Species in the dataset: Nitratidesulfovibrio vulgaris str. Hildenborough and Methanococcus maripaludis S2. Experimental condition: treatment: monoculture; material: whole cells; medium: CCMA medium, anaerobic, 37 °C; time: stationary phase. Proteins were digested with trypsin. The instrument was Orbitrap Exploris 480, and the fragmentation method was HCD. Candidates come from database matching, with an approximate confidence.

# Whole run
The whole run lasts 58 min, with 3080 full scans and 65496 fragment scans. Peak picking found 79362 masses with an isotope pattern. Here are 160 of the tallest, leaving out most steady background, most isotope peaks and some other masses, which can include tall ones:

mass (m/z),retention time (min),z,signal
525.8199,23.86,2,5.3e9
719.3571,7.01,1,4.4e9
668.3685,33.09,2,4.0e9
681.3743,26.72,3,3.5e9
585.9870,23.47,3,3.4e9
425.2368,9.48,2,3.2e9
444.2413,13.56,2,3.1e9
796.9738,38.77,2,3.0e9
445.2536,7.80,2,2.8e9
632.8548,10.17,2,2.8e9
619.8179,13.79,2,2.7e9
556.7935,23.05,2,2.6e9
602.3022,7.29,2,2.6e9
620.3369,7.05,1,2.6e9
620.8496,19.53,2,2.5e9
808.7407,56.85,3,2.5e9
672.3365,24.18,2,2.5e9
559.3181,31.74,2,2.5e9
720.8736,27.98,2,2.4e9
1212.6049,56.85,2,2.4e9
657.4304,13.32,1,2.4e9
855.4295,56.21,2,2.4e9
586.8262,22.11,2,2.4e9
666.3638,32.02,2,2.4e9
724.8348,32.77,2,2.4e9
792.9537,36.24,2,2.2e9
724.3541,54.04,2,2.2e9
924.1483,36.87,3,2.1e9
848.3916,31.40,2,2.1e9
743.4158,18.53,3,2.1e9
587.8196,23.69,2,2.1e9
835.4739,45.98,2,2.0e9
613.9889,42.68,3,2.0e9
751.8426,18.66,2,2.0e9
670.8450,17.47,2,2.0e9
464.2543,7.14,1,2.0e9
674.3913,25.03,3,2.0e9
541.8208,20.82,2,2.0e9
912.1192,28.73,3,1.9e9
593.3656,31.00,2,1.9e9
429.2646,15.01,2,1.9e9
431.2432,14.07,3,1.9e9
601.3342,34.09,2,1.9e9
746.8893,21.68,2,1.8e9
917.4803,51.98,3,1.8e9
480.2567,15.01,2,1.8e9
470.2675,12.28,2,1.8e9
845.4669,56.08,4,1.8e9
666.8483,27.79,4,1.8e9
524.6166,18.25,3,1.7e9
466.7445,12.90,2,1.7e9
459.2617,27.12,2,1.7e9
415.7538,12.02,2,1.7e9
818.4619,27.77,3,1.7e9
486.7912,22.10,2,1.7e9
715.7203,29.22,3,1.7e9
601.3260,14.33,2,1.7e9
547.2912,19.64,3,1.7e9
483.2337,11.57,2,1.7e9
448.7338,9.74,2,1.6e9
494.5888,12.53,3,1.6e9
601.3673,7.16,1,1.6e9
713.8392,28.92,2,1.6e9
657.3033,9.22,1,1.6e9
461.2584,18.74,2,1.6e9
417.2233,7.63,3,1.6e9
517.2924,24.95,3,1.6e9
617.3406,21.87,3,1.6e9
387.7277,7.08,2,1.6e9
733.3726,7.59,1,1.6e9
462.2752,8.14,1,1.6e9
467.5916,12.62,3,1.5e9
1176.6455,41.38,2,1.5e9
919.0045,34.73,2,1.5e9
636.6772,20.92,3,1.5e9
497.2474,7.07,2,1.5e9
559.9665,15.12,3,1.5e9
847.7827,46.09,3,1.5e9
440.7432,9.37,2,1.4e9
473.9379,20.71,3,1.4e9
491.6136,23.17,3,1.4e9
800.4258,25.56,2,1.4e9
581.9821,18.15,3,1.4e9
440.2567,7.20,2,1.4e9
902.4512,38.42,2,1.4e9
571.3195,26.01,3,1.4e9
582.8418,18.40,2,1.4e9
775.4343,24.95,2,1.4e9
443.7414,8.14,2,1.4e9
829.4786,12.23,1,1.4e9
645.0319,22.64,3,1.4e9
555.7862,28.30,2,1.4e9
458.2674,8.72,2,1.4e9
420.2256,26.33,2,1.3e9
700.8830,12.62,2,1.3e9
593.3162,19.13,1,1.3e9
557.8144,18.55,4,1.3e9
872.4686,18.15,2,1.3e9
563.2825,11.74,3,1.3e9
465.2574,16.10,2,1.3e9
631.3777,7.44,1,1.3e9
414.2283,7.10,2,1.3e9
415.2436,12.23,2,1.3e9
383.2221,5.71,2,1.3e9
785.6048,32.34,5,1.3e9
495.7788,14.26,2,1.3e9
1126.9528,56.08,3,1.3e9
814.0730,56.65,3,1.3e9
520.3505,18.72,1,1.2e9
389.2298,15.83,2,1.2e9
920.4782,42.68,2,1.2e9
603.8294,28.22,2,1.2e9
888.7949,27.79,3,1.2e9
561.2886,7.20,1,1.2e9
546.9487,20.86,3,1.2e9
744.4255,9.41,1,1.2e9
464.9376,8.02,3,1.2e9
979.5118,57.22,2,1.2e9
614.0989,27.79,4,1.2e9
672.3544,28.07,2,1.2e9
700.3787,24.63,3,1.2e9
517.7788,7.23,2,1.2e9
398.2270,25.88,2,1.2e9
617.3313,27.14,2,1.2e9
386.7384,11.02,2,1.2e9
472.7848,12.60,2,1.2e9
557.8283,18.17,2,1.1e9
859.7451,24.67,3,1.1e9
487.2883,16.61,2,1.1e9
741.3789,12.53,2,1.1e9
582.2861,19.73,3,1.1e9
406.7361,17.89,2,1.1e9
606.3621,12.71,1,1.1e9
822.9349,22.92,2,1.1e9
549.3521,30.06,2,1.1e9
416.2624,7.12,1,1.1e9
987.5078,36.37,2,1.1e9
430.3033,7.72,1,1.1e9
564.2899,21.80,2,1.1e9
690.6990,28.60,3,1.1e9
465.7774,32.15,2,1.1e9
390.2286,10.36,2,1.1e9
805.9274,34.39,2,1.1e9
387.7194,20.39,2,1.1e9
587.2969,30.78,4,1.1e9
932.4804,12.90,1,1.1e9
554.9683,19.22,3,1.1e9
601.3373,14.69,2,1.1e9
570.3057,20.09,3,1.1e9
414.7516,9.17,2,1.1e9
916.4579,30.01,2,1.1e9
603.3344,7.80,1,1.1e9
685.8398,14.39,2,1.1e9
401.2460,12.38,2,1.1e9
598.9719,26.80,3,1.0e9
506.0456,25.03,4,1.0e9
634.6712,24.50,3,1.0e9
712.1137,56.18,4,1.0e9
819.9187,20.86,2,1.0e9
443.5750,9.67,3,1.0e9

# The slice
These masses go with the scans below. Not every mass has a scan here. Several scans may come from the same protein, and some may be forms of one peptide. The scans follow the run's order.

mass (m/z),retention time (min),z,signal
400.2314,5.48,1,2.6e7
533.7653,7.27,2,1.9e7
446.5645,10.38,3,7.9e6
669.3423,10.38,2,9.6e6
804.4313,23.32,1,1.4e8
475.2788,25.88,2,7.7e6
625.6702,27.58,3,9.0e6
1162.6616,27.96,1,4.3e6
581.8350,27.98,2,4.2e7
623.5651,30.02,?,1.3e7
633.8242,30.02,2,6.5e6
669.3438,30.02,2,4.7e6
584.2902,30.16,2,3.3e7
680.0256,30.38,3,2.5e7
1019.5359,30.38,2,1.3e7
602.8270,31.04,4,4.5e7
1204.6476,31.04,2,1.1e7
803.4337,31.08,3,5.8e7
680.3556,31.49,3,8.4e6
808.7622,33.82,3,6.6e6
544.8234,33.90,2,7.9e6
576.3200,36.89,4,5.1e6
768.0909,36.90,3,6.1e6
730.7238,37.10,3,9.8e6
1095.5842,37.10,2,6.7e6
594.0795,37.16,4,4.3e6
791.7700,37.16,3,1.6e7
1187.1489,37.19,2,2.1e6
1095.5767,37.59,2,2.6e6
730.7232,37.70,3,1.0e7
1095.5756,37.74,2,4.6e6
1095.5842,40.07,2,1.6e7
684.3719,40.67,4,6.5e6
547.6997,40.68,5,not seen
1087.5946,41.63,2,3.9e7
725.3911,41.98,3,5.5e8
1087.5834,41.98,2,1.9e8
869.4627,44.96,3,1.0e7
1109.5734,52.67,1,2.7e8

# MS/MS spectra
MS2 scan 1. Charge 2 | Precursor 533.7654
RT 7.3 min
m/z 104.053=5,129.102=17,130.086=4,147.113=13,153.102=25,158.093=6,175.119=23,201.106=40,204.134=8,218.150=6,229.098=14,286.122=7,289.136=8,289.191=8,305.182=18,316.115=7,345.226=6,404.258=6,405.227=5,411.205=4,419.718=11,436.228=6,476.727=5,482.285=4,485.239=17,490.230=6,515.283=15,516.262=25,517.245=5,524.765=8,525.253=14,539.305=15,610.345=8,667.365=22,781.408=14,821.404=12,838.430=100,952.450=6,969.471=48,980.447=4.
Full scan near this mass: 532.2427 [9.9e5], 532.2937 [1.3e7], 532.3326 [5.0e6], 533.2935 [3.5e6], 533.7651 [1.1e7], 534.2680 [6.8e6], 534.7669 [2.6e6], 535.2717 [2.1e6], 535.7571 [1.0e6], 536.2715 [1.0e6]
Best candidate: PMGNGAGHAVR
Conf.: 0.99
Other possibilities: none in contention
From: Tetrahydromethanopterin S-methyltransferase subunit H (mtrH, Q6LWY7)
Ion assignments:
y9	838.43
y10	969.47
a2	201.11
y1	175.12
y7	667.37
y10^2	485.24
y5	539.31
precursor-17^2	525.25
b2	229.10
y8	781.41
y9-17	821.40
y9^2	419.72
y6	610.35
precursor-18^2	524.77
b3	286.12
y10-17	952.45
y3	345.23
y1-17	158.09
Imm-M	104.05
y10-17^2	476.73
y4	482.29
y9-17^2	411.21

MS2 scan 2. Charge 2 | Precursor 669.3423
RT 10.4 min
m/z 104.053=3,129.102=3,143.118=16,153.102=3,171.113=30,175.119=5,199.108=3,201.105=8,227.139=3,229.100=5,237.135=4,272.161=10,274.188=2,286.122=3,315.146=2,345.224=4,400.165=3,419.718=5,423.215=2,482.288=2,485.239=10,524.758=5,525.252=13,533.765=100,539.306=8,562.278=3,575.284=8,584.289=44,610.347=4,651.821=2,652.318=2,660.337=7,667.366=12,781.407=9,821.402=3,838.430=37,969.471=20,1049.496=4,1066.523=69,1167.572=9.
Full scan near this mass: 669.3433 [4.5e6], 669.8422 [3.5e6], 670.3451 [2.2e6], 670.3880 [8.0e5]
Compared with scan 1, this peptide measures about 271.15 Da heavier. Shared peaks include scan 1's y5, y6, y7, y8, y9, y9^2, y10 and y10^2.
Best candidate: AVTPMGNGAGHAVR
Conf.: 0.99
Other possibilities: none in contention
From: Tetrahydromethanopterin S-methyltransferase subunit H (mtrH, Q6LWY7)
Ion assignments:
y11^2	533.77
y11	1066.52
y12^2	584.29
y9	838.43
b2	171.11
y10	969.47
a2	143.12
y11-17^2	525.25
y7	667.37
b3	272.16
y10^2	485.24
y12	1167.57
y8	781.41
y12-18^2	575.28
y5	539.31
internal-PM-28	201.11
precursor-18^2	660.34
y1	175.12
y9^2	419.72
internal-PM	229.10
y6	610.35
y11-17	1049.50
y3	345.22
b2-18	153.10
internal-TP	199.11
internal-PMGN	400.17
internal-PMG	286.12
y9-17	821.40
Imm-M	104.05
y2	274.19
y4	482.29

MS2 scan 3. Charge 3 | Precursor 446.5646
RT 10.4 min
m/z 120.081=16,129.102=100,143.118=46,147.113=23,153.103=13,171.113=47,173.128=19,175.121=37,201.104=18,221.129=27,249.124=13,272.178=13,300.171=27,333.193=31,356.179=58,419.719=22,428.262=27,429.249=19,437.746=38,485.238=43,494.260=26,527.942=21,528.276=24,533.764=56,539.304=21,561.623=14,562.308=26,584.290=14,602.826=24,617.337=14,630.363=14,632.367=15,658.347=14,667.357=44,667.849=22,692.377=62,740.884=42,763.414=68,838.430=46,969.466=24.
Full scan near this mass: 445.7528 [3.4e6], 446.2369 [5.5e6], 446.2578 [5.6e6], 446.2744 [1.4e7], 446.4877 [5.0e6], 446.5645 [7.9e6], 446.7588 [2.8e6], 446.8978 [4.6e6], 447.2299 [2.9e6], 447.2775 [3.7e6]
The same neutral mass as scan 2, at another charge and at about the same time. The peaks in common include scan 2's y5, y7, y9, y9^2, y10, y10^2, y11^2 and y12^2.
Best candidate: AVTPMGNGAGHAVR
Conf.: 0.99
Other possibilities: none in contention
From: Tetrahydromethanopterin S-methyltransferase subunit H (mtrH, Q6LWY7)
Ion assignments:
y11^3	356.18
y11^2	533.76
b2	171.11
y9	838.43
a2	143.12
y7	667.36
y10^2	485.24
y1	175.12
y10	969.47
y9^2	419.72
y5	539.30
y12^2	584.29
b2-18	153.10

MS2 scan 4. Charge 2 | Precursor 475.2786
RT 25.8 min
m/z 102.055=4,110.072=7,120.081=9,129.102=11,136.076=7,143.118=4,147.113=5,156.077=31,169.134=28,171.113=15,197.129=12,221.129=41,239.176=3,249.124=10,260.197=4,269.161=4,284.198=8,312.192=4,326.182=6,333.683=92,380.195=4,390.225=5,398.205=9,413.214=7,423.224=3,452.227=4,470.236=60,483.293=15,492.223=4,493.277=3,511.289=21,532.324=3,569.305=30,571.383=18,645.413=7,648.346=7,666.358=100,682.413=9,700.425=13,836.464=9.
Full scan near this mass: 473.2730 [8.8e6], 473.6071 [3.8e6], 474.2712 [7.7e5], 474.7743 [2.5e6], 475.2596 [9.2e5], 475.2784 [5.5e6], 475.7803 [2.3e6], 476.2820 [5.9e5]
Best candidate: LGLPVGSGIH
Conf.: 0.99
Other possibilities: none in contention
From: Tetrahydromethanopterin S-methyltransferase subunit H (mtrH, Q6LWY7)
Ion assignments:
y7	666.36
y7^2	333.68
y5	470.24
y1	156.08
y6	569.31
internal-PV-28	169.13
internal-PVGSGI	511.29
b2	171.11
internal-PV	197.13
y9	836.46
internal-PVGSG	398.21
b3	284.20
y7-18	648.35
Imm-H	110.07
y4	413.21
y3	326.18
y8^2	390.23
a2	143.12
y2	269.16
y5-18	452.23

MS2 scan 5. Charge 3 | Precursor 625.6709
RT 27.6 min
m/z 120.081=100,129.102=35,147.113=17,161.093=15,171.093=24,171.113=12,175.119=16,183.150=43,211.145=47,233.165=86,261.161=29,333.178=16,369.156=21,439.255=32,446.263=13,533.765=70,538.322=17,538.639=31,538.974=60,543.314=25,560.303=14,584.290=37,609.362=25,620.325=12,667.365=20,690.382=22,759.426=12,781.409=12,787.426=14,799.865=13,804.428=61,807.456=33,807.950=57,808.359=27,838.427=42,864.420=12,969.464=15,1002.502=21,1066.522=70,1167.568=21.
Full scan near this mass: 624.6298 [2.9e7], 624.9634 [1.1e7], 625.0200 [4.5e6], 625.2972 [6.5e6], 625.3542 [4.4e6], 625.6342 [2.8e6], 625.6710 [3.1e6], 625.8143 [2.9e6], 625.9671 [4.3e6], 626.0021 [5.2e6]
Compared with scan 3, this peptide measures about 537.32 Da heavier. Recurring here: scan 3's y1, y7, y9, y10, y11^2 and y12^2.
Best candidate: PLIDVAVTPMGNGAGHAVR
Conf.: 0.99
Other possibilities: none in contention
From: Tetrahydromethanopterin S-methyltransferase subunit H (mtrH, Q6LWY7)
Ion assignments:
y11	1066.52
y11^2	533.77
b2	211.15
a2	183.15
y9	838.43
y12^2	584.29
b4	439.26
b6	609.36
y12	1167.57
y7	667.37
b5	538.32
y1	175.12
y10	969.46
y8	781.41

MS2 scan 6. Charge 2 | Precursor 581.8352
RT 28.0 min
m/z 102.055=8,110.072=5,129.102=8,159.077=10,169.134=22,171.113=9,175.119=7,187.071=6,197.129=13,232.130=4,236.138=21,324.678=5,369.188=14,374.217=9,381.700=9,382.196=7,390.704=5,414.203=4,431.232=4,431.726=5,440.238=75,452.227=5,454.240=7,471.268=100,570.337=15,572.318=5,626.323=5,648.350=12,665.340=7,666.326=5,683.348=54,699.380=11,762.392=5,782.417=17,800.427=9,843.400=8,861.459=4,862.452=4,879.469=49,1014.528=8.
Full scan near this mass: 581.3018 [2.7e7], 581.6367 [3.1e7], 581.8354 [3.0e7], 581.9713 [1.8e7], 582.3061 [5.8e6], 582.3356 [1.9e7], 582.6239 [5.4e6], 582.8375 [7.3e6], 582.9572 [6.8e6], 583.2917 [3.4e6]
Against scan 4, the neutral mass is about 213.11 Da heavier. The peaks in common include scan 4's b2. Shifted by that mass: scan 4's y1 to 369.19 (y3 here), y4 to 626.32 (y6 here), y5 to 683.35 (y7 here), y6 to 782.42 (y8 here), y7 to 879.47 (y9 here).
Best candidate: LGLPVGSGIHNV
Conf.: 0.99
Other possibilities: none in contention
From: Tetrahydromethanopterin S-methyltransferase subunit H (mtrH, Q6LWY7)
Ion assignments:
y9^2	440.24
y7	683.35
y9	879.47
internal-PV-28	169.13
y8	782.42
y3	369.19
internal-PV	197.13
b2	171.11
y7-18	665.34
Imm-H	110.07
y6	626.32
y9-17^2	431.73
y7-17	666.33
y9-18^2	431.23
y2	232.13
y9-18	861.46

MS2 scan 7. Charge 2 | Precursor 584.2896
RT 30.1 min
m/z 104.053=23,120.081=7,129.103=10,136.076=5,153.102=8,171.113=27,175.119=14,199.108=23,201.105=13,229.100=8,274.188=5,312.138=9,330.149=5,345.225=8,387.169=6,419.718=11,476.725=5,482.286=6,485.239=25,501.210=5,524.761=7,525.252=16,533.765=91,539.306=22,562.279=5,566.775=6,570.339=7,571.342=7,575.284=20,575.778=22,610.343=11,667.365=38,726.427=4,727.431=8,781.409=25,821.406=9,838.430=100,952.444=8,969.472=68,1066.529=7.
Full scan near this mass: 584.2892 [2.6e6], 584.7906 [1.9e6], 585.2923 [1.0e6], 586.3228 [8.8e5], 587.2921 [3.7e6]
Relative to scan 1, this peptide measures about 101.05 Da heavier. The peaks in common include that scan's y5, y6, y7, y8, y9, y9^2, y10 and y10^2. Shifted by that mass: scan 1's b2 to 330.15 (b3 here), b3 to 387.17 (b4 here).
Best candidate: TPMGNGAGHAVR
Conf.: 0.99
Other possibilities: none in contention
From: Tetrahydromethanopterin S-methyltransferase subunit H (mtrH, Q6LWY7)
Ion assignments:
y9	838.43
y11^2	533.77
y10	969.47
y7	667.37
a2	171.11
y8	781.41
y10^2	485.24
b2	199.11
Imm-M	104.05
y5	539.31
precursor-17^2	575.78
precursor-18^2	575.28
y11-17^2	525.25
y1	175.12
internal-PM-28	201.11
y9^2	419.72
y6	610.34
b3-18	312.14
y9-17	821.41
y10-17	952.44
internal-PM	229.10
y3	345.23
y11	1066.53
y4	482.29
b4	387.17
y10-17^2	476.73
b3	330.15
y2	274.19
b5	501.21

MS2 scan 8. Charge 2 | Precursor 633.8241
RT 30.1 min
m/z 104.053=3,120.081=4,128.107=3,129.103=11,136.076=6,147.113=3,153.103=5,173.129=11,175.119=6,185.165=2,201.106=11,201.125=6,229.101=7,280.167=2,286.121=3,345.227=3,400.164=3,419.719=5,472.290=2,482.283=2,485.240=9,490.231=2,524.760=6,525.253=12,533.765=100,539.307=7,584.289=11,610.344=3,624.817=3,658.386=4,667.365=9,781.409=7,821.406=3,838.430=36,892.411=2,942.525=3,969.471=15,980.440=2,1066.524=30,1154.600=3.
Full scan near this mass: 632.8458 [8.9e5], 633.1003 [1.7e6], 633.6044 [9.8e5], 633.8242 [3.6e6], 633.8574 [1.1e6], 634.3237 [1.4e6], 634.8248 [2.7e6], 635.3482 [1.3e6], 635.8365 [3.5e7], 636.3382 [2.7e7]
Against scan 2, this peptide measures about 71.04 Da lighter. Recurring here: that scan's y8, y9, y9^2, y10, y10^2, y11, y11^2 and y12^2. Shifted by that mass: scan 2's b3 to 201.13 (b2 here).
Best candidate: VTPMGNGAGHAVR
Conf.: 0.99
Other possibilities: none in contention
From: Tetrahydromethanopterin S-methyltransferase subunit H (mtrH, Q6LWY7)
Ion assignments:
y11^2	533.77
y9	838.43
y11	1066.52
y10	969.47
y11-17^2	525.25
a2	173.13
internal-PM-28	201.11
y12^2	584.29
y10^2	485.24
y7	667.37
y8	781.41
y5	539.31
internal-PM	229.10
b2	201.13
y1	175.12
y9^2	419.72
precursor-18^2	624.82
y6	610.34
y9-17	821.41
Imm-M	104.05
internal-PMGN	400.16
internal-PMG	286.12
y3	345.23
b3-18	280.17
y4	482.28

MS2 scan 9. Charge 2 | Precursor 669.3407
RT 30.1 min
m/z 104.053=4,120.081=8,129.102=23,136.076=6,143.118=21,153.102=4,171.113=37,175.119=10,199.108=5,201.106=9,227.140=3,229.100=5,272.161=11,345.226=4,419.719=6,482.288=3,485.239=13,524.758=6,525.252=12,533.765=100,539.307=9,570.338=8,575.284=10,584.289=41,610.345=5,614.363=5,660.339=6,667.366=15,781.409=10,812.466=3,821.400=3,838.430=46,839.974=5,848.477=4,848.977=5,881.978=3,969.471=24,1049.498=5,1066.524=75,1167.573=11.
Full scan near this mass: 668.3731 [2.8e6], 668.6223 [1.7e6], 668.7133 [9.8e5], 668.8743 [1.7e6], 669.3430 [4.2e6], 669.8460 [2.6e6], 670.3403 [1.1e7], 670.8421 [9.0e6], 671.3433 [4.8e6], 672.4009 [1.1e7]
The same precursor as scan 2, but 20 min later. Shared peaks include that scan's y9, y9^2, y10, y10^2, y11, y11^2, y12 and y12^2.
Best candidate: AVTPMGNGAGHAVR
Conf.: 0.99
Other possibilities: none in contention
From: Tetrahydromethanopterin S-methyltransferase subunit H (mtrH, Q6LWY7)
Ion assignments:
y11^2	533.77
y11	1066.52
y9	838.43
y12^2	584.29
b2	171.11
y10	969.47
a2	143.12
y7	667.37
y10^2	485.24
y11-17^2	525.25
b3	272.16
y12	1167.57
y12-18^2	575.28
y8	781.41
y1	175.12
y5	539.31
internal-PM-28	201.11
precursor-18^2	660.34
y9^2	419.72
internal-PM	229.10
internal-TP	199.11
y6	610.35
y11-17	1049.50
y3	345.23
b2-18	153.10
Imm-M	104.05
y9-17	821.40
y4	482.29

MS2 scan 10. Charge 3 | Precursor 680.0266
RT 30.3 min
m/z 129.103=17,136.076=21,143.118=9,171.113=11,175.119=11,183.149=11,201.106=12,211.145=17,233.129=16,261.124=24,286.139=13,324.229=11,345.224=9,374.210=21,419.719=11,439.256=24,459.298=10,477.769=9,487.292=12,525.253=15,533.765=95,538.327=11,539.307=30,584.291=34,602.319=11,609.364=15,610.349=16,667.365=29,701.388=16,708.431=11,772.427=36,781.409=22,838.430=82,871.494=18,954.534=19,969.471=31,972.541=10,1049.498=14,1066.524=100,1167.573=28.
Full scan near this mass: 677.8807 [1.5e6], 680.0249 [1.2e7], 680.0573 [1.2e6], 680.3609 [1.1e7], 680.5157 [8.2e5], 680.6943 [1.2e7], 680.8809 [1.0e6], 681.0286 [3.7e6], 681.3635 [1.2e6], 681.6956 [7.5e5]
Against scan 5, the neutral mass is about 163.07 Da heavier. Recurring here: scan 5's y7, y8, y9, y10, y11, y11^2, y12 and y12^2. Moved by the same mass: scan 5's b2 to 374.21 (b3 here), b4 to 602.32 (b5 here), b5 to 701.39 (b6 here), b6 to 772.43 (b7 here).
Best candidate: YPLIDVAVTPMGNGAGHAVR
Conf.: 0.80
Other possibilities: PYLIDVAVTPMGNGAGHAVR, 0.20
The peaks leave doubt about the order of one residue pair.
From: Tetrahydromethanopterin S-methyltransferase subunit H (mtrH, Q6LWY7), if the peptide is right
Ion assignments (top candidate):
y11	1066.52
y11^2	533.77
y9	838.43
b7	772.43
y12^2	584.29
y10	969.47
y5	539.31
y7	667.37
y12	1167.57
b2	261.12
internal-PLID	439.26
y8	781.41
Imm-Y	136.08
b3	374.21
b9-18	954.53
b8	871.49
internal-PL	211.15
y6	610.35
b6	701.39
a2	233.13
y11-17^2	525.25
internal-PLIDVA	609.36
y11-17	1049.50
internal-DVA	286.14
b4	487.29
internal-PL-28	183.15
b5	602.32
internal-VA	171.11
y9^2	419.72
internal-PLIDV	538.33
internal-PLI	324.23
y1	175.12
b9	972.54
a4	459.30
internal-VA-28	143.12
y3	345.22

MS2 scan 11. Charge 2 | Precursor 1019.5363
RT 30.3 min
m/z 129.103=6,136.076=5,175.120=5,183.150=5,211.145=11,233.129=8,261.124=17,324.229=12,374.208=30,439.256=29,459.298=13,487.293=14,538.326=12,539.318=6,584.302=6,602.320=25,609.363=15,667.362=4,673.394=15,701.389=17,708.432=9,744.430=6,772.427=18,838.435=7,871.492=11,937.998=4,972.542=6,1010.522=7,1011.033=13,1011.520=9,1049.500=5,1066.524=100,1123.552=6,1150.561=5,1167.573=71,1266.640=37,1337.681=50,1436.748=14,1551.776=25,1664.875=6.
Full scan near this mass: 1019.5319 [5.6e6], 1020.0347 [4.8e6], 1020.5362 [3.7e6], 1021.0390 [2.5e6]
Compared with scan 5, the neutral mass is about 163.07 Da heavier. The peaks in common include that scan's y1, y7, y9, y11 and y12. Moved by the same mass: scan 5's b2 to 374.21 (b3 here), b4 to 602.32 (b5 here), b5 to 701.39 (b6 here), b6 to 772.43 (b7 here).
Best candidate: YPLIDVAVTPMGNGAGHAVR
Conf.: 0.99
Other possibilities: none in contention
From: Tetrahydromethanopterin S-methyltransferase subunit H (mtrH, Q6LWY7)
Ion assignments:
y11	1066.52
y12	1167.57
y14	1337.68
y13	1266.64
b3	374.21
internal-PLID	439.26
b5	602.32
y16	1551.78
b7	772.43
b6	701.39
b2	261.12
internal-PLIDVA	609.36
a6	673.39
b4	487.29
y15	1436.75
a4	459.30
precursor-18^2 13C	1011.03
internal-PLI	324.23
internal-PLIDV	538.33
internal-PL	211.15
b8	871.49
a2	233.13
y9	838.44
precursor-18^2	1010.52
a7	744.43
b9	972.54
y1	175.12
Imm-Y	136.08
y11-17	1049.50
internal-PL-28	183.15
y7	667.36
y19^2	938.00

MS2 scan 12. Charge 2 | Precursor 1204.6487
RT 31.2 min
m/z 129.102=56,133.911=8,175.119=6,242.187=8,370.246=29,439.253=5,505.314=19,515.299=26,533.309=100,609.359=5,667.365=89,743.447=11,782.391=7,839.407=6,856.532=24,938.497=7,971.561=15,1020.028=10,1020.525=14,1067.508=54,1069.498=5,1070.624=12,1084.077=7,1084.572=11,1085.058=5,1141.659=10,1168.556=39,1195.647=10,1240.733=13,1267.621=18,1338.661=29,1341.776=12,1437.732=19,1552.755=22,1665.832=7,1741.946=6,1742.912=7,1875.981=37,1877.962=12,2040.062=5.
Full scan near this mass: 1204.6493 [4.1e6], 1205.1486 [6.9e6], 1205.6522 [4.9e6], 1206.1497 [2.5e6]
Best candidate: AGIKYPLIDVAVTPMGN[Deamidated]GAGHAVR
Conf.: 0.99
Other possibilities: none in contention
From: Tetrahydromethanopterin S-methyltransferase subunit H (mtrH, Q6LWY7)
Ion assignments:
b5	533.31
y7	667.37
y11	1067.51
y12	1168.56
y19	1875.98
b4	370.25
y14	1338.66
b5-18	515.30
b8	856.53
y16	1552.76
y15	1437.73
a5	505.31
y13	1267.62
b9	971.56
y20^2 13C	1020.53
b12	1240.73
b10	1070.62
b13	1341.78
y21^2 13C	1084.57
b7	743.45
y20^2	1020.03
precursor-18^2	1195.65
b11	1141.66
internal-IK	242.19
y19^2	938.50
y17	1665.83
y21^2	1084.08
y8	782.39
y9	839.41
y1	175.12
internal-PLID	439.25
internal-PLIDVA	609.36

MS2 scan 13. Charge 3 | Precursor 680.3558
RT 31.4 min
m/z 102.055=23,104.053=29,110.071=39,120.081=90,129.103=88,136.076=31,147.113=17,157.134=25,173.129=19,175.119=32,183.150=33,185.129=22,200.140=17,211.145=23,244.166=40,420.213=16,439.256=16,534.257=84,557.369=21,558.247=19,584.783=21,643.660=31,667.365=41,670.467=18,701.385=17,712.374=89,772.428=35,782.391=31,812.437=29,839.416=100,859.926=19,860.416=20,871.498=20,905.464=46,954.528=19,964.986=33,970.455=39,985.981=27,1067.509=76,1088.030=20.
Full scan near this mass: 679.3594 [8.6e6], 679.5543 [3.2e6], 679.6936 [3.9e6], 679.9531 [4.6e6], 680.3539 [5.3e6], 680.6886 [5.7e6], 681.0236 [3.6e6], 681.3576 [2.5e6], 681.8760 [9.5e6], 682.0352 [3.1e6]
Against scan 11, the neutral mass is about 0.99 Da heavier. The peaks in common include that scan's b6, b7, b8, y1 and y7. Moved by the same mass: scan 11's y9 to 839.42, y11 to 1067.51.
Best candidate: YPLIDVAVTPMGN[Deamidated]GAGHAVR
Conf.: 0.90
Other possibilities: none in contention
From: Tetrahydromethanopterin S-methyltransferase subunit H (mtrH, Q6LWY7)
Ion assignments:
y9	839.42
y11^2	534.26
y11	1067.51
y7	667.37
y10	970.46
Imm-H	110.07
b7	772.43
internal-PL-28	183.15
y1	175.12
Imm-Y	136.08
y8	782.39
Imm-M	104.05
internal-PL	211.15
y12^2	584.78
b8	871.50
b9-18	954.53
b6	701.39
y9^2	420.21
internal-PLID	439.26

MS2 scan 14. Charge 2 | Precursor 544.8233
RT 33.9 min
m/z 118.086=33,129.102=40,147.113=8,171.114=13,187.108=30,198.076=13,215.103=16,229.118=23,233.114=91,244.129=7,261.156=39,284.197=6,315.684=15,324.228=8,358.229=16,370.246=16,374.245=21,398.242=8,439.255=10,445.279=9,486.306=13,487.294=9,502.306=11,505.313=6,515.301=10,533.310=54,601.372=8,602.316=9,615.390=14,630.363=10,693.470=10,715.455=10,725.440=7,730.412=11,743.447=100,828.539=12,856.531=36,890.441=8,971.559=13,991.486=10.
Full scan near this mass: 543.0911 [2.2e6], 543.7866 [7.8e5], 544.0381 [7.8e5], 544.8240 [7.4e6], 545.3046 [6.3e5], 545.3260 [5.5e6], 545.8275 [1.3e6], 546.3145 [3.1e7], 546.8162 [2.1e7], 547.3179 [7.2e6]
Compared with scan 12, this peptide measures about 1319.65 Da lighter. Shared peaks include that scan's b4, b5, b7, b8 and b9. Shifted by that mass: that scan's y15 to 118.09 (y1 here).
Best candidate: AGIKYPLIDV
Conf.: 0.99
Other possibilities: none in contention
From: Tetrahydromethanopterin S-methyltransferase subunit H (mtrH, Q6LWY7)
Ion assignments:
b7	743.45
y2	233.11
b5	533.31
b8	856.53
y1	118.09
internal-ID	229.12
y2-18	215.10
b4	370.25
b6^2	315.68
b9	971.56
internal-GI	171.11
a8	828.54
internal-IKYP	502.31
b5-18	515.30
b6	630.36
a7	715.46
internal-PLID	439.26
internal-YPLI	487.29
internal-PLI	324.23
b7-18	725.44
a5	505.31

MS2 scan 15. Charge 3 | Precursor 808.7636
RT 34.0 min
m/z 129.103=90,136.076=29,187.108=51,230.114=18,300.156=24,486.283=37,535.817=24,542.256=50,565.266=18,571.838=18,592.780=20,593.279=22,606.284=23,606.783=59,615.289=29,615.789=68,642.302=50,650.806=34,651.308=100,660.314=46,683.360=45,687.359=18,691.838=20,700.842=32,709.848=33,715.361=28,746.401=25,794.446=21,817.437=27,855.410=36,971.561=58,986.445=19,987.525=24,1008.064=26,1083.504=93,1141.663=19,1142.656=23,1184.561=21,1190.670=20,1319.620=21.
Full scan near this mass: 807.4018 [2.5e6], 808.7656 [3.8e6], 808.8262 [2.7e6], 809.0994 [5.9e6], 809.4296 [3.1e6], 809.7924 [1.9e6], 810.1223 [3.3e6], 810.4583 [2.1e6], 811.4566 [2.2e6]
Against scan 12, the neutral mass is about 15.99 Da heavier. Shared peaks include that scan's b9 and b11. Moved by the same mass: scan 12's y7 to 683.36, y9 to 855.41, y11 to 1083.50, y12 to 1184.56.
Best candidate: AGIKYPLIDVAVTPMGN[Deamidated]GAGH[Oxidation]AVR
Conf.: 0.90
Other possibilities: none in contention
From: Tetrahydromethanopterin S-methyltransferase subunit H (mtrH, Q6LWY7)
Ion assignments:
y11	1083.50
b9	971.56
y11^2	542.26
y7	683.36
b9^2	486.28
y9	855.41
Imm-Y	136.08
b10^2	535.82
y12^2 13C	593.28
y12	1184.56
y12^2	592.78
y10	986.45
b11	1141.66

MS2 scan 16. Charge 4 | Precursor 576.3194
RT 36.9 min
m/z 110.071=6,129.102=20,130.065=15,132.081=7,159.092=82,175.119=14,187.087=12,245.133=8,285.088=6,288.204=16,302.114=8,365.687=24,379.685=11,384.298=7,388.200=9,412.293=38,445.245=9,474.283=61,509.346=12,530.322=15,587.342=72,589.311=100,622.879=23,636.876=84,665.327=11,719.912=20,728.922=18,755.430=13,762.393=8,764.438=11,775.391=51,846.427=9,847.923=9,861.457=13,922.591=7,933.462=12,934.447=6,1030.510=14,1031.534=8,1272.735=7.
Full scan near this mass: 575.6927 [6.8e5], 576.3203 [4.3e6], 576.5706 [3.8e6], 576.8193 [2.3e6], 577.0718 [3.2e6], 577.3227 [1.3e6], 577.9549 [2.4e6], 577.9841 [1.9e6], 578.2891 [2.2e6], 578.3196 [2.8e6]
Best candidate: KLGLPVGSGIHNVPSAWDWLR
Conf.: 0.99
Other possibilities: none in contention
From: Tetrahydromethanopterin S-methyltransferase subunit H (mtrH, Q6LWY7)
Ion assignments:
y4	589.31
b13^2	636.88
Imm-W	159.09
b12^2	587.34
y3	474.28
y5	775.39
b4	412.29
b15-18^2	719.91
b15^2	728.92
y2	288.20
b11^2	530.32
y1	175.12
y8	1030.51
b16-18^2	755.43
b5	509.35
y7	933.46
b16^2	764.44
y5-17^2	379.69
y6	846.43
y5^2	388.20
y15^2	847.92
internal-WD	302.11
b13	1272.74
a4	384.30
Imm-H	110.07

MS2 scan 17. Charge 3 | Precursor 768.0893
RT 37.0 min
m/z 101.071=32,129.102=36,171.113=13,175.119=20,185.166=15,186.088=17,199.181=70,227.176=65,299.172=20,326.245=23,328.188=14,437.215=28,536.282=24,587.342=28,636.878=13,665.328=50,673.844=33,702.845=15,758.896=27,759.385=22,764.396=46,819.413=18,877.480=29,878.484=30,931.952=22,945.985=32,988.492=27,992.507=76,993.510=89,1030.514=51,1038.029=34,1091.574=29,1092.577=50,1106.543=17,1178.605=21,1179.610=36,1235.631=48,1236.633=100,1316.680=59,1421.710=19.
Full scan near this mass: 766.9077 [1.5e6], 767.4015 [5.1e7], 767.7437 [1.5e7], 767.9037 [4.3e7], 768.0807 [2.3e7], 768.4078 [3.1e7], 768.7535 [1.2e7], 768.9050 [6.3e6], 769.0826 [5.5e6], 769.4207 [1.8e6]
Same neutral mass as scan 16, at another charge and at about the same time. The peaks in common include scan 16's b12^2, b13^2, y1 and y8.
Best candidate: KLGLPVGSGIHNVPSAWDWLR
Conf.: 0.90
Other possibilities: none in contention
From: Tetrahydromethanopterin S-methyltransferase subunit H (mtrH, Q6LWY7)
Ion assignments:
y8	1030.51
y17^2	945.99
b12^2	587.34
y1	175.12
y14^2	819.41
b13^2	636.88

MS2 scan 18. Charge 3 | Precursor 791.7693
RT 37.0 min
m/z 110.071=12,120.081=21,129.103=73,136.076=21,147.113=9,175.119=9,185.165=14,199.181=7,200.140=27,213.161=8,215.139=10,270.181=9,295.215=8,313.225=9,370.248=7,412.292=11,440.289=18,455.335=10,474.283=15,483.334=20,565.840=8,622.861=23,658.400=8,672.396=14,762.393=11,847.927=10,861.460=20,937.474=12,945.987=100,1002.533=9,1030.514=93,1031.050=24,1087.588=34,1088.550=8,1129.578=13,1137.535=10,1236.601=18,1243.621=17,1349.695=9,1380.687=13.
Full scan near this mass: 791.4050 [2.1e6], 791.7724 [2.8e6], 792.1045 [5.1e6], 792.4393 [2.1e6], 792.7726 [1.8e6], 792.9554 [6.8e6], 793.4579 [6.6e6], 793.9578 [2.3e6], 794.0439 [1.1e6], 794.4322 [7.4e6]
Compared with scan 16, this peptide measures about 71.04 Da heavier. Recurring here: that scan's y1, y3, y8 and y15^2. Shifted by that mass, divided by the ion's charge: scan 16's b4 to 483.33 (b5 here), b11^2 to 565.84 (b12^2 here), b12^2 to 622.86 (b13^2 here), b13^2 to 672.40 (b14^2 here).
Best candidate: AKLGLPVGSGIHNVPSAWDWLR
Conf.: 0.99
Other possibilities: none in contention
From: Tetrahydromethanopterin S-methyltransferase subunit H (mtrH, Q6LWY7)
Ion assignments:
y17^2	945.99
y8	1030.51
y20^2	1087.59
b2	200.14
y19^2	1031.05
b13^2	622.86
b5	483.33
y10	1243.62
y3	474.28
b14^2	672.40
y11	1380.69
y9	1129.58
Imm-H	110.07
y17-17^2	937.47
internal-KLGL	412.29
a5	455.34
y15^2	847.93
b3	313.23
y1	175.12
y18^2	1002.53
b3-18	295.22
b12^2	565.84
b4	370.25

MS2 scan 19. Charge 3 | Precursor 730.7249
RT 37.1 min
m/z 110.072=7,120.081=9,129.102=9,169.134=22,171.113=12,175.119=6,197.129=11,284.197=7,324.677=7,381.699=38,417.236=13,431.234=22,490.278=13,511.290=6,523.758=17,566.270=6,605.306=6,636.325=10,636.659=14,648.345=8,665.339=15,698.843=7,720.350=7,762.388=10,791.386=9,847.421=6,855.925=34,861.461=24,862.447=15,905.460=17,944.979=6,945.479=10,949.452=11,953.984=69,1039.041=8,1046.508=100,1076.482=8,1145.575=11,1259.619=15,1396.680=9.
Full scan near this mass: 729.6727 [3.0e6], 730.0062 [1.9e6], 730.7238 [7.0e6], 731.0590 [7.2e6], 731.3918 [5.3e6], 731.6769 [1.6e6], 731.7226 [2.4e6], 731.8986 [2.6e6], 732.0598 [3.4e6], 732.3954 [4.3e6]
Relative to scan 6, this peptide measures about 1027.50 Da heavier. Shared peaks include that scan's b2. Shifted by that mass, divided by the ion's charge: scan 6's y2 to 1259.62 (y10 here), y3 to 1396.68 (y11 here), y9^2 to 953.98 (y17^2 here).
Best candidate: LGLPVGSGIHNVPSAWDW[Oxidation]LR
Conf.: 0.75
Other possibilities: anything else, 0.25
From: Tetrahydromethanopterin S-methyltransferase subunit H (mtrH, Q6LWY7), if the peptide is right
Ion assignments:
y8	1046.51
y17^2	953.98
y15^2	855.93
internal-PV-28	169.13
y16^2	905.46
y8^2	523.76
y10	1259.62
y17^3 13C	636.66
y3	490.28
b2	171.11
internal-PV	197.13
y9	1145.58
y7	949.45
y17^3	636.33
y17-17^2	945.48
y11	1396.68
y5	791.39
y19^2	1039.04
Imm-H	110.07
y11^2	698.84
b3	284.20
internal-PVGSGI	511.29
y17-18^2	944.98
y4	605.31
y1	175.12

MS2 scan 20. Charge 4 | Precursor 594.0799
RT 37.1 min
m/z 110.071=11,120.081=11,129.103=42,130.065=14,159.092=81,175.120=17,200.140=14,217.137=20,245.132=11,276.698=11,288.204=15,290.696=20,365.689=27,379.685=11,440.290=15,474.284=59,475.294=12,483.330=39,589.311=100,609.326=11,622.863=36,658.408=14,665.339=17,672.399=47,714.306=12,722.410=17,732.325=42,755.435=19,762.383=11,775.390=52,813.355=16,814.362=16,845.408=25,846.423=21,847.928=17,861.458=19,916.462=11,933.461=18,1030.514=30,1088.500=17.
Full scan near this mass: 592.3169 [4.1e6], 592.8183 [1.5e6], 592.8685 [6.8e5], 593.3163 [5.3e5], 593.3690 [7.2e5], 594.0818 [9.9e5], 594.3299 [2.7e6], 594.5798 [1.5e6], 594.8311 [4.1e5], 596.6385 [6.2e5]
Same neutral mass as scan 18, in a different charge state and at about the same time. Shared peaks include scan 18's b2, b5, b13^2, b14^2, y1, y3, y8 and y15^2.
Best candidate: AKLGLPVGSGIHNVPSAWDWLR
Conf.: 0.99
Other possibilities: none in contention
From: Tetrahydromethanopterin S-methyltransferase subunit H (mtrH, Q6LWY7)
Ion assignments:
y4	589.31
Imm-W	159.09
y3	474.28
y5	775.39
b14^2	672.40
b5	483.33
b13^2	622.86
y8	1030.51
y6	846.42
b6^2	290.70
b16-18^2	755.44
y7	933.46
y15^2	847.93
y1	175.12
y2	288.20
b2	200.14
Imm-H	110.07
y5-17^2	379.69

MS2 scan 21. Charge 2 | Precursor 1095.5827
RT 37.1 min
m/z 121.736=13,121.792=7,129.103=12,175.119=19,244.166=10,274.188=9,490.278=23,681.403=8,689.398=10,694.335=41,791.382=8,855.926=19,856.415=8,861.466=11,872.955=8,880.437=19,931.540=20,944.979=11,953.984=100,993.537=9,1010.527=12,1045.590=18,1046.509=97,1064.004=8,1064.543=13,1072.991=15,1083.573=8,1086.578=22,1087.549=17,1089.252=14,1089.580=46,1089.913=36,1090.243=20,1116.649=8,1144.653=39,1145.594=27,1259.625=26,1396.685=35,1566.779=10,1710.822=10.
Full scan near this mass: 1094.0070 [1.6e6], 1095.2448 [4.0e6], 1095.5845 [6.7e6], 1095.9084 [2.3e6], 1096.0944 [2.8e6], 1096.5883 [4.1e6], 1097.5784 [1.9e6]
Against scan 6, this peptide measures about 1027.49 Da heavier. Moved by the same mass, divided by the ion's charge: that scan's y2 to 1259.63 (y10 here), y3 to 1396.69 (y11 here), y7 to 1710.82 (y15 here), y9^2 to 953.98 (y17^2 here).
Best candidate: LGLPVGSGIHNVPSAWDW[Oxidation]LR
Conf.: 0.70
Other possibilities: anything else, 0.30
From: Tetrahydromethanopterin S-methyltransferase subunit H (mtrH, Q6LWY7), if the peptide is right
Ion assignments:
y17^2	953.98
y8	1046.51
b12	1144.65
y11	1396.69
y9	1145.59
y10	1259.63
y3	490.28
precursor-18^2	1086.58
b10	931.54
y15^2	855.93
y1	175.12
b11	1045.59
y18^2	1010.53
y17-18^2	944.98
y13	1566.78
y15	1710.82
b8	681.40
y5	791.38

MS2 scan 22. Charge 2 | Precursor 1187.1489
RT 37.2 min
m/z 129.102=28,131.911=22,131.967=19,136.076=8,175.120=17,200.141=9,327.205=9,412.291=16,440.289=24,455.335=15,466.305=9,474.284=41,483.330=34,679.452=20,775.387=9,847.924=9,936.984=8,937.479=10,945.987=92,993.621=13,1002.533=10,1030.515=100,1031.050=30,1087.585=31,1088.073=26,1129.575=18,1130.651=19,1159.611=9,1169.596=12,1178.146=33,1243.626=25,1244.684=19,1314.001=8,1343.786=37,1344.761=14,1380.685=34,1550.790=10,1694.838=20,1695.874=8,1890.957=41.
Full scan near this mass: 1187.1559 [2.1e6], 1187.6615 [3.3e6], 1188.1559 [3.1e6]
The same neutral mass as scan 18, at another charge and at about the same time. Shared peaks include scan 18's y9, y10, y11, y15^2, y17^2, y18^2, y19^2 and y20^2.
Best candidate: AKLGLPVGSGIHNVPSAWDWLR
Conf.: 0.99
Other possibilities: none in contention
From: Tetrahydromethanopterin S-methyltransferase subunit H (mtrH, Q6LWY7)
Ion assignments:
y8	1030.52
y17^2	945.99
y17	1890.96
y3	474.28
b14	1343.79
b5	483.33
y11	1380.69
precursor-18^2	1178.15
y20^2	1087.59
y19^2	1031.05
y10	1243.63
y15	1694.84
b7	679.45
y9	1129.58
y1	175.12
internal-KLGL	412.29
a5	455.34
b11	993.62
y18^2	1002.53
y13	1550.79
y17-17^2	937.48
b2	200.14
b5-17	466.31
y5	775.39
y15^2	847.92
y17-18^2	936.98

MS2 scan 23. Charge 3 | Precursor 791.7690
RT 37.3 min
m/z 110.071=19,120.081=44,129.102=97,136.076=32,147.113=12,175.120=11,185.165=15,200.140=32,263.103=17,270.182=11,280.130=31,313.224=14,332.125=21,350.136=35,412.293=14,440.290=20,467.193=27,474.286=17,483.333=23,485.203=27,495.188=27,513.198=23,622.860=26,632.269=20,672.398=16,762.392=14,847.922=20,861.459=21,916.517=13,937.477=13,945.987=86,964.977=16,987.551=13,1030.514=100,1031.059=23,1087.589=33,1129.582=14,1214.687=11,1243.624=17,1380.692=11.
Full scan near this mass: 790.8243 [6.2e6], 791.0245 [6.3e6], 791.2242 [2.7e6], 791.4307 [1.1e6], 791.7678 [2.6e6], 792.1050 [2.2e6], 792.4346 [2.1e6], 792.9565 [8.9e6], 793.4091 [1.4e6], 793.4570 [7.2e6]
Same precursor as scan 18 and at about the same time. Recurring here: that scan's y3, y8, y9, y10, y11, y15^2, y17^2 and y20^2.
Best candidate: AKLGLPVGSGIHNVPSAWDWLR
Conf.: 0.90
Other possibilities: none in contention
From: Tetrahydromethanopterin S-methyltransferase subunit H (mtrH, Q6LWY7)
Ion assignments:
y8	1030.51
y17^2	945.99
y20^2	1087.59
b2	200.14
b13^2	622.86
b5	483.33
y15^2	847.92
Imm-H	110.07
y10	1243.62
y3	474.29
b14^2	672.40
y9	1129.58
internal-KLGL	412.29
b3	313.22
y17-17^2	937.48
y1	175.12
y11	1380.69

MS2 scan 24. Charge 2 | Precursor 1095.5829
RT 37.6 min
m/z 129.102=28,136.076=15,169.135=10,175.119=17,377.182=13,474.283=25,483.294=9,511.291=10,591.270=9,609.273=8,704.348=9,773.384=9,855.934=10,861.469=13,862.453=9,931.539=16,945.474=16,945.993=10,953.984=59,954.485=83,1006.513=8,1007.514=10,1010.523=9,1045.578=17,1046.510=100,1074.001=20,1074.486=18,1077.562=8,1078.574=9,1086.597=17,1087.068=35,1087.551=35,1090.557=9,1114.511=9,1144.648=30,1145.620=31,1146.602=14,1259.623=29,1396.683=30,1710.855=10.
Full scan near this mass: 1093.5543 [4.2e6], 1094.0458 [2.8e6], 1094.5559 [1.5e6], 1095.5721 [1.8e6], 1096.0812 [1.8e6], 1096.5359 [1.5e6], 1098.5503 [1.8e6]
Best candidate: LGLPVGSGIHNVPSAW[Oxidation]DWLR
Conf.: 0.35
Other possibilities: LGLPVGSGIHNVP[Oxidation]SAWDWLR, 0.05; anything else, 0.60
Positional isomers that this scan does not fully resolve.
From: Tetrahydromethanopterin S-methyltransferase subunit H (mtrH, Q6LWY7), if the peptide is right
Ion assignments (top candidate):
y8	1046.51
y17^2 13C	954.49
y17^2	953.98
precursor-17^2	1087.07
b12	1144.65
y11	1396.68
y10	1259.62
y3	474.28
b11	1045.58
y1	175.12
b10	931.54
y17-17^2	945.47
y15	1710.86
y15^2	855.93
internal-PVGSGI	511.29
y5-18	773.38
y18^2	1010.52

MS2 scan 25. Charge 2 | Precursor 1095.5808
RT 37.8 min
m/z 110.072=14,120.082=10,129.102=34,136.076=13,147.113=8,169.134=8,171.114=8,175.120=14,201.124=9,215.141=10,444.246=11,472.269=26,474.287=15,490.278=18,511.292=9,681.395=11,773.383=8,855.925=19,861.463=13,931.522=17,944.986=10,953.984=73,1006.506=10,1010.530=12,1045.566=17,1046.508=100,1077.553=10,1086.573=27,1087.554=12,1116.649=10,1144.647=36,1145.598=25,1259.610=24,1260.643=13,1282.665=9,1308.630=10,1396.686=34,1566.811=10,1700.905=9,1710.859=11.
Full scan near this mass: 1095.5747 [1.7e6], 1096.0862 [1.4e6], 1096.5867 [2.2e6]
Against scan 6, this peptide measures about 1027.49 Da heavier. Shared peaks include that scan's b2. Shifted by that mass, divided by the ion's charge: scan 6's y2 to 1259.61 (y10 here), y3 to 1396.69 (y11 here), y7 to 1710.86 (y15 here), y9^2 to 953.98 (y17^2 here).
Best candidate: LGLPVGSGIHNVPSAWDW[Oxidation]LR
Conf.: 0.60
Other possibilities: LGLPVGSGIHNVPSAW[Oxidation]DWLR, 0.10; anything else, 0.30
Positional isomers that this scan does not fully resolve.
From: Tetrahydromethanopterin S-methyltransferase subunit H (mtrH, Q6LWY7), if the peptide is right
Ion assignments (top candidate):
y8	1046.51
y17^2	953.98
b12	1144.65
y11	1396.69
precursor-18^2	1086.57
y3-18	472.27
y10	1259.61
y15^2	855.93
y3	490.28
b11	1045.57
b10	931.52
Imm-H	110.07
y1	175.12
y18^2	1010.53
b8	681.40
y15	1710.86
y13	1566.81
y17-18^2	944.99
a12	1116.65
internal-PVGSGI	511.29
b17	1700.91
y5-18	773.38
b2	171.11

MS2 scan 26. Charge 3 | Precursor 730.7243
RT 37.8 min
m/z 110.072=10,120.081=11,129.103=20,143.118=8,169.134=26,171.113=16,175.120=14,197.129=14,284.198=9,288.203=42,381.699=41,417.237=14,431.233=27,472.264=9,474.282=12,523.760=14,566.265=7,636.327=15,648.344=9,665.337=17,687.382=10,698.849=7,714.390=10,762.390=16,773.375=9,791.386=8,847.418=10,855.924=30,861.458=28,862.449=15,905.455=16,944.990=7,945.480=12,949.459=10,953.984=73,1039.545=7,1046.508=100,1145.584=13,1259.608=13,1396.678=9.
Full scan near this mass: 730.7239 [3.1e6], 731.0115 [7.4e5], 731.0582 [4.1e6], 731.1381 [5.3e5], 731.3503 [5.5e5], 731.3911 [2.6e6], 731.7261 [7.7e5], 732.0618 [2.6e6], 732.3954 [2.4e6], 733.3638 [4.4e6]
Against scan 16, the neutral mass is about 112.10 Da lighter. Shared peaks include that scan's y1, y2 and y3.
Best candidate: LGLPVGSGIHNVPSAW[Oxidation]DWLR
Conf.: 0.70
Other possibilities: anything else, 0.30
From: Tetrahydromethanopterin S-methyltransferase subunit H (mtrH, Q6LWY7), if the peptide is right
Ion assignments:
y8	1046.51
y17^2	953.98
y2	288.20
y15^2	855.92
internal-PV-28	169.13
b2	171.11
y16^2	905.46
y17^3	636.33
internal-PV	197.13
y1	175.12
y8^2	523.76
y9	1145.58
y10	1259.61
y17-17^2	945.48
y3	474.28
y15-17^2	847.42
y7	949.46
Imm-H	110.07
y5-18	773.38
y11	1396.68
b3	284.20
y5	791.39
a2	143.12
y17-18^2	944.99
y11^2	698.85

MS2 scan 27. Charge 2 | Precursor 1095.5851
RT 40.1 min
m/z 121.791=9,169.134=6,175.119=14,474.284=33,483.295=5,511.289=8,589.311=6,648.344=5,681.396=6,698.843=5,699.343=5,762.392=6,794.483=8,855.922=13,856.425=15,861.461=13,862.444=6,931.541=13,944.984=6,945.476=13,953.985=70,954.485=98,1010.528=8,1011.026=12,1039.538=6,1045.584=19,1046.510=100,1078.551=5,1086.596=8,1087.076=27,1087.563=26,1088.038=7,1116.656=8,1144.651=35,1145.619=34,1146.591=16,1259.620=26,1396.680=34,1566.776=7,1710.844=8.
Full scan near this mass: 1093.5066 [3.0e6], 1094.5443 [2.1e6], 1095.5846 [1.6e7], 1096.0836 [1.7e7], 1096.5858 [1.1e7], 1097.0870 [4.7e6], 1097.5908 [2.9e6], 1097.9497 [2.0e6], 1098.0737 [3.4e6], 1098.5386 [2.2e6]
Relative to scan 16, this peptide measures about 112.09 Da lighter. Recurring here: that scan's y1, y3 and y4.
Best candidate: LGLPVGSGIHNVPSAW[Oxidation]DWLR
Conf.: 0.60
Other possibilities: LGLPVGSGIHNVP[Oxidation]SAWDWLR, 0.10; anything else, 0.30
Positional isomers that this scan does not fully resolve.
From: Tetrahydromethanopterin S-methyltransferase subunit H (mtrH, Q6LWY7), if the peptide is right
Ion assignments (top candidate):
y8	1046.51
y17^2 13C	954.49
y17^2	953.99
b12	1144.65
y11	1396.68
y3	474.28
precursor-17^2	1087.08
y10	1259.62
b11	1045.58
y15^2 13C	856.43
y1	175.12
b10	931.54
y15^2	855.92
y17-17^2	945.48
y18^2 13C	1011.03
b9	794.48
a12	1116.66
y18^2	1010.53
internal-PVGSGI	511.29
y15	1710.84
y13	1566.78
b8	681.40
y17-18^2	944.98
y4	589.31
y11^2 13C	699.34
y11^2	698.84

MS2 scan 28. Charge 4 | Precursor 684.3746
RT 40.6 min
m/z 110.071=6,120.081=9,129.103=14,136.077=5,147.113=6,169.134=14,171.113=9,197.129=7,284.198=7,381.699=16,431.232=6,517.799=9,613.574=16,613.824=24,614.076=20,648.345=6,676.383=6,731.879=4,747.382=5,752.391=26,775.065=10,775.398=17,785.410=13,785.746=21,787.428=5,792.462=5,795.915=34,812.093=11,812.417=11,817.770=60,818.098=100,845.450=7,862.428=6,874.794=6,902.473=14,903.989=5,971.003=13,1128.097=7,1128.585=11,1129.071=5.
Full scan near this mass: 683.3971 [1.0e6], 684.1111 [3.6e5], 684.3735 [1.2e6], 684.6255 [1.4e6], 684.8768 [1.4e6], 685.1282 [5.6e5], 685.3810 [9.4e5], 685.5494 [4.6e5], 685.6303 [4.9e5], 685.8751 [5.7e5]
Best candidate: LGLPVGSGIHNVPSAWDWLREFRK
Conf.: 0.90
Other possibilities: none in contention
From: Tetrahydromethanopterin S-methyltransferase subunit H (mtrH, Q6LWY7)
Ion assignments:
y21^3 13C	818.10
y21^3	817.77
y12^2	795.92
y19^3	752.39
y21^4 13C	613.82
y20^3 13C	785.75
y21^4 13C2	614.08
y21^4	613.57
y1-18	129.10
y14^2	902.47
y20^3	785.41
y15^2	971.00
y7^2	517.80
Imm-F	120.08
b2	171.11
y13^2	845.45
b3	284.20
y1	147.11
Imm-H	110.07
y11^2	747.38

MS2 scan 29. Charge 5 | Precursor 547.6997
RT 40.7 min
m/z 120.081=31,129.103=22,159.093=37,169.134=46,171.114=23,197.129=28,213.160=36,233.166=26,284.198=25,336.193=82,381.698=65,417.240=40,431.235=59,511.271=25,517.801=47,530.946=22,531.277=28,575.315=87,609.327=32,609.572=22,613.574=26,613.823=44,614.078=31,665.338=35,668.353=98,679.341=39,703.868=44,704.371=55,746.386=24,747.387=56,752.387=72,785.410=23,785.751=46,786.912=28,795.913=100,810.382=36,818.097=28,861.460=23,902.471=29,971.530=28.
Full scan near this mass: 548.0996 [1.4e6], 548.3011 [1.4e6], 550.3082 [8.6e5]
The same neutral mass as scan 28, in a different charge state and at about the same time. Recurring here: scan 28's b2, b3, y7^2, y11^2, y12^2, y14^2, y19^3 and y20^3.
Best candidate: LGLPVGSGIHNVPSAWDWLREFRK
Conf.: 0.99
Other possibilities: none in contention
From: Tetrahydromethanopterin S-methyltransferase subunit H (mtrH, Q6LWY7)
Ion assignments:
y12^2	795.91
y9^2	668.35
y8^2	575.32
y19^3	752.39
y11^2	747.39
y17^3	704.37
y7^2	517.80
internal-PV-28	169.13
y20^3 13C	785.75
y10^2	703.87
Imm-W	159.09
Imm-F	120.08
y14^2	902.47
internal-PV	197.13
y12^3 13C	531.28
y12-18^2	786.91
b3	284.20
y20^3	785.41
b2	171.11
y12^3	530.95
y1-18	129.10

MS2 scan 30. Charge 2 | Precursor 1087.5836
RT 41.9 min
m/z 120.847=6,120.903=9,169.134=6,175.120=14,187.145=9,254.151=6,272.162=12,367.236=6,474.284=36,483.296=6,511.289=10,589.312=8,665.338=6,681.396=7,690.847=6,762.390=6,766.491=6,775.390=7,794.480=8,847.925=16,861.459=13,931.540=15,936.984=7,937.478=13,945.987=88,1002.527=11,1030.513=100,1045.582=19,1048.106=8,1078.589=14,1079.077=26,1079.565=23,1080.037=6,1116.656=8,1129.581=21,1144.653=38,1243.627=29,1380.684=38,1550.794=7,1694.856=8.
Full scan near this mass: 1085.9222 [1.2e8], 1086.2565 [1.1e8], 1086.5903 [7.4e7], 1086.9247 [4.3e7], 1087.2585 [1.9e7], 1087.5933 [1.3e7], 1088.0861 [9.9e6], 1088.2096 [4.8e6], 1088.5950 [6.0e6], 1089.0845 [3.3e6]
Against scan 17, this peptide measures about 128.09 Da lighter. The peaks in common include scan 17's y1, y8 and y17^2.
Best candidate: LGLPVGSGIHNVPSAWDWLR
Conf.: 0.99
Other possibilities: none in contention
From: Tetrahydromethanopterin S-methyltransferase subunit H (mtrH, Q6LWY7)
Ion assignments:
y8	1030.51
y17^2	945.99
b12	1144.65
y11	1380.68
y3	474.28
y10	1243.63
precursor-17^2	1079.08
y9	1129.58
b11	1045.58
y15^2	847.93
b10	931.54
y1	175.12
y17-17^2	937.48
y18^2	1002.53
internal-PVGSGI	511.29
b9	794.48
y15	1694.86
a12	1116.66
y4	589.31
b8	681.40
y17-18^2	936.98
y5	775.39
y13	1550.79
internal-GLPV	367.24
internal-PVG	254.15
y11^2	690.85

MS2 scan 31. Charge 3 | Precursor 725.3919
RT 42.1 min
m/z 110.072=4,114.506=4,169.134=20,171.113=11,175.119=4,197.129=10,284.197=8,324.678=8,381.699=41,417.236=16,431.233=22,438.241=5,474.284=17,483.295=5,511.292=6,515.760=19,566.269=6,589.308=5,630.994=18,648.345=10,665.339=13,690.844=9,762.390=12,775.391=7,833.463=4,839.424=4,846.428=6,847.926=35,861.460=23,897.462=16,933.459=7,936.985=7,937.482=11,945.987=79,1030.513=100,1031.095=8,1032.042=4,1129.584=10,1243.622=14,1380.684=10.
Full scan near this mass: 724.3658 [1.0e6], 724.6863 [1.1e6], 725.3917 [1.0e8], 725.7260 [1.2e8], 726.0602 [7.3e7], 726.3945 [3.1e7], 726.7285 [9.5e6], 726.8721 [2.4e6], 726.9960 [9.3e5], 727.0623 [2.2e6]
Same neutral mass as scan 30, in a different charge state and at about the same time. Shared peaks include that scan's y5, y8, y9, y10, y11, y11^2, y15^2 and y17^2.
Best candidate: LGLPVGSGIHNVPSAWDWLR
Conf.: 0.99
Other possibilities: none in contention
From: Tetrahydromethanopterin S-methyltransferase subunit H (mtrH, Q6LWY7)
Ion assignments:
y8	1030.51
y17^2	945.99
y15^2	847.93
internal-PV-28	169.13
y8^2	515.76
y17^3	630.99
y3	474.28
y16^2	897.46
y10	1243.62
b2	171.11
y17-17^2	937.48
internal-PV	197.13
y9	1129.58
y11	1380.68
y11^2	690.84
b3	284.20
y7	933.46
y5	775.39
y17-18^2	936.99
y6	846.43
internal-PVGSGI	511.29
y4	589.31
Imm-H	110.07
y1	175.12

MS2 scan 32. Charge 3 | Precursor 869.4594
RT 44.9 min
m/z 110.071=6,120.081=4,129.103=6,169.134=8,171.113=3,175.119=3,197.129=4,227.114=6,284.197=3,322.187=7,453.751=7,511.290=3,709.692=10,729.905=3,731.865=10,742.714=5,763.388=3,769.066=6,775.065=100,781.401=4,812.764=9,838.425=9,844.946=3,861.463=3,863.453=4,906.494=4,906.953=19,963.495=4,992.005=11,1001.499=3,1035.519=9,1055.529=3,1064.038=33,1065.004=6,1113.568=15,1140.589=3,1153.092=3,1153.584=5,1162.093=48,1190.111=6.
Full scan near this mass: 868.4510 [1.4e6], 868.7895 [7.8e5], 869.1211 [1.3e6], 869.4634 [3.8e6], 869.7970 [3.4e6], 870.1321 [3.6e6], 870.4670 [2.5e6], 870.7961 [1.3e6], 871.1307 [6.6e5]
Against scan 29, this peptide measures about 128.11 Da lighter. The peaks in common include that scan's b2 and b3. Moved by the same mass, divided by the ion's charge: that scan's y7^2 to 453.75 (y6^2 here), y12^2 to 731.87 (y11^2 here), y14^2 to 838.43 (y13^2 here).
Best candidate: LGLPVGSGIHNVPSAWDWLREFR
Conf.: 0.99
Other possibilities: none in contention
From: Tetrahydromethanopterin S-methyltransferase subunit H (mtrH, Q6LWY7)
Ion assignments:
y20^3	775.07
y20^2	1162.09
y18^2	1064.04
y14^2	906.95
y19^2	1113.57
y16^2	992.01
y11^2	731.87
y21^3	812.76
y17^2	1035.52
y13^2	838.43
internal-PV-28	169.13
y6^2	453.75
y2	322.19
Imm-H	110.07
y20-17^2	1153.58
y6	906.49
y15^2	963.50
precursor-18^3	863.45
Imm-F	120.08
y12^2	781.40
internal-PV	197.13
b3	284.20
y20-18^2	1153.09
b2	171.11
y1	175.12
internal-PVGSGI	511.29

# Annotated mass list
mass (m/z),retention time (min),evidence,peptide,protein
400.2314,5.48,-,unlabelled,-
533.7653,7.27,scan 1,PMGNGAGHAVR,mtrH
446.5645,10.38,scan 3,AVTPMGNGAGHAVR,mtrH
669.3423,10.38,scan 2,AVTPMGNGAGHAVR,mtrH
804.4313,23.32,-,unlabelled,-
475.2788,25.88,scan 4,LGLPVGSGIH,mtrH
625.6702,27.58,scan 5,PLIDVAVTPMGNGAGHAVR,mtrH
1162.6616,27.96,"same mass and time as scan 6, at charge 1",LGLPVGSGIHNV,mtrH
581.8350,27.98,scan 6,LGLPVGSGIHNV,mtrH
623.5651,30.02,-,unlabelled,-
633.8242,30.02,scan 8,VTPMGNGAGHAVR,mtrH
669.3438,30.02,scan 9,AVTPMGNGAGHAVR,mtrH
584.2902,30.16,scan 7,TPMGNGAGHAVR,mtrH
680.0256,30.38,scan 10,YPLIDVAVTPMGNGAGHAVR (uncertain),"mtrH, if the peptide is right"
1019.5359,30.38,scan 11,YPLIDVAVTPMGNGAGHAVR,mtrH
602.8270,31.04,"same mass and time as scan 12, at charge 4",AGIKYPLIDVAVTPMGN[Deamidated]GAGHAVR,mtrH
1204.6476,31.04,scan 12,AGIKYPLIDVAVTPMGN[Deamidated]GAGHAVR,mtrH
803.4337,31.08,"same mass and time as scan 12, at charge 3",AGIKYPLIDVAVTPMGN[Deamidated]GAGHAVR,mtrH
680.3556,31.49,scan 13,YPLIDVAVTPMGN[Deamidated]GAGHAVR,mtrH
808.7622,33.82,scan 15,AGIKYPLIDVAVTPMGN[Deamidated]GAGH[Oxidation]AVR,mtrH
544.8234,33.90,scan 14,AGIKYPLIDV,mtrH
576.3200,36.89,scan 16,KLGLPVGSGIHNVPSAWDWLR,mtrH
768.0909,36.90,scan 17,KLGLPVGSGIHNVPSAWDWLR,mtrH
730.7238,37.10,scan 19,LGLPVGSGIHNVPSAWDW[Oxidation]LR (uncertain),"mtrH, if the peptide is right"
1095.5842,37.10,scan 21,LGLPVGSGIHNVPSAWDW[Oxidation]LR (uncertain),"mtrH, if the peptide is right"
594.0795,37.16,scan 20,AKLGLPVGSGIHNVPSAWDWLR,mtrH
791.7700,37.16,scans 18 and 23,AKLGLPVGSGIHNVPSAWDWLR,mtrH
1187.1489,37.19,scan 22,AKLGLPVGSGIHNVPSAWDWLR,mtrH
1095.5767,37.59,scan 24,LGLPVGSGIHNVPSAW[Oxidation]DWLR (only a guess),"mtrH, if the peptide is right"
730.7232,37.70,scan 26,LGLPVGSGIHNVPSAW[Oxidation]DWLR (uncertain),"mtrH, if the peptide is right"
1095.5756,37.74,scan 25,LGLPVGSGIHNVPSAWDW[Oxidation]LR (uncertain),"mtrH, if the peptide is right"
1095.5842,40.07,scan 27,LGLPVGSGIHNVPSAW[Oxidation]DWLR (uncertain),"mtrH, if the peptide is right"
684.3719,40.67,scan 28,LGLPVGSGIHNVPSAWDWLREFRK,mtrH
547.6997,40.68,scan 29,LGLPVGSGIHNVPSAWDWLREFRK,mtrH
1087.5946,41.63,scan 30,LGLPVGSGIHNVPSAWDWLR,mtrH
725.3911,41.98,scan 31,LGLPVGSGIHNVPSAWDWLR,mtrH
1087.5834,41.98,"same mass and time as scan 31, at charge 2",LGLPVGSGIHNVPSAWDWLR,mtrH
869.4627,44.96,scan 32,LGLPVGSGIHNVPSAWDWLREFR,mtrH
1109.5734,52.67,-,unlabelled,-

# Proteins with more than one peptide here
- Scans 1, 2, 3, 4, 5, 6, 7, 8, 9, 11, 12, 13, 14, 15, 16, 17, 18, 20, 22, 23, 28, 29, 30, 31 and 32: 15 peptides of Tetrahydromethanopterin S-methyltransferase subunit H (mtrH, Q6LWY7). These scans cover residues 187-210 and 217-242 of its 319 residues. Scans 10, 19, 21, 24, 25, 26 and 27 may belong here too.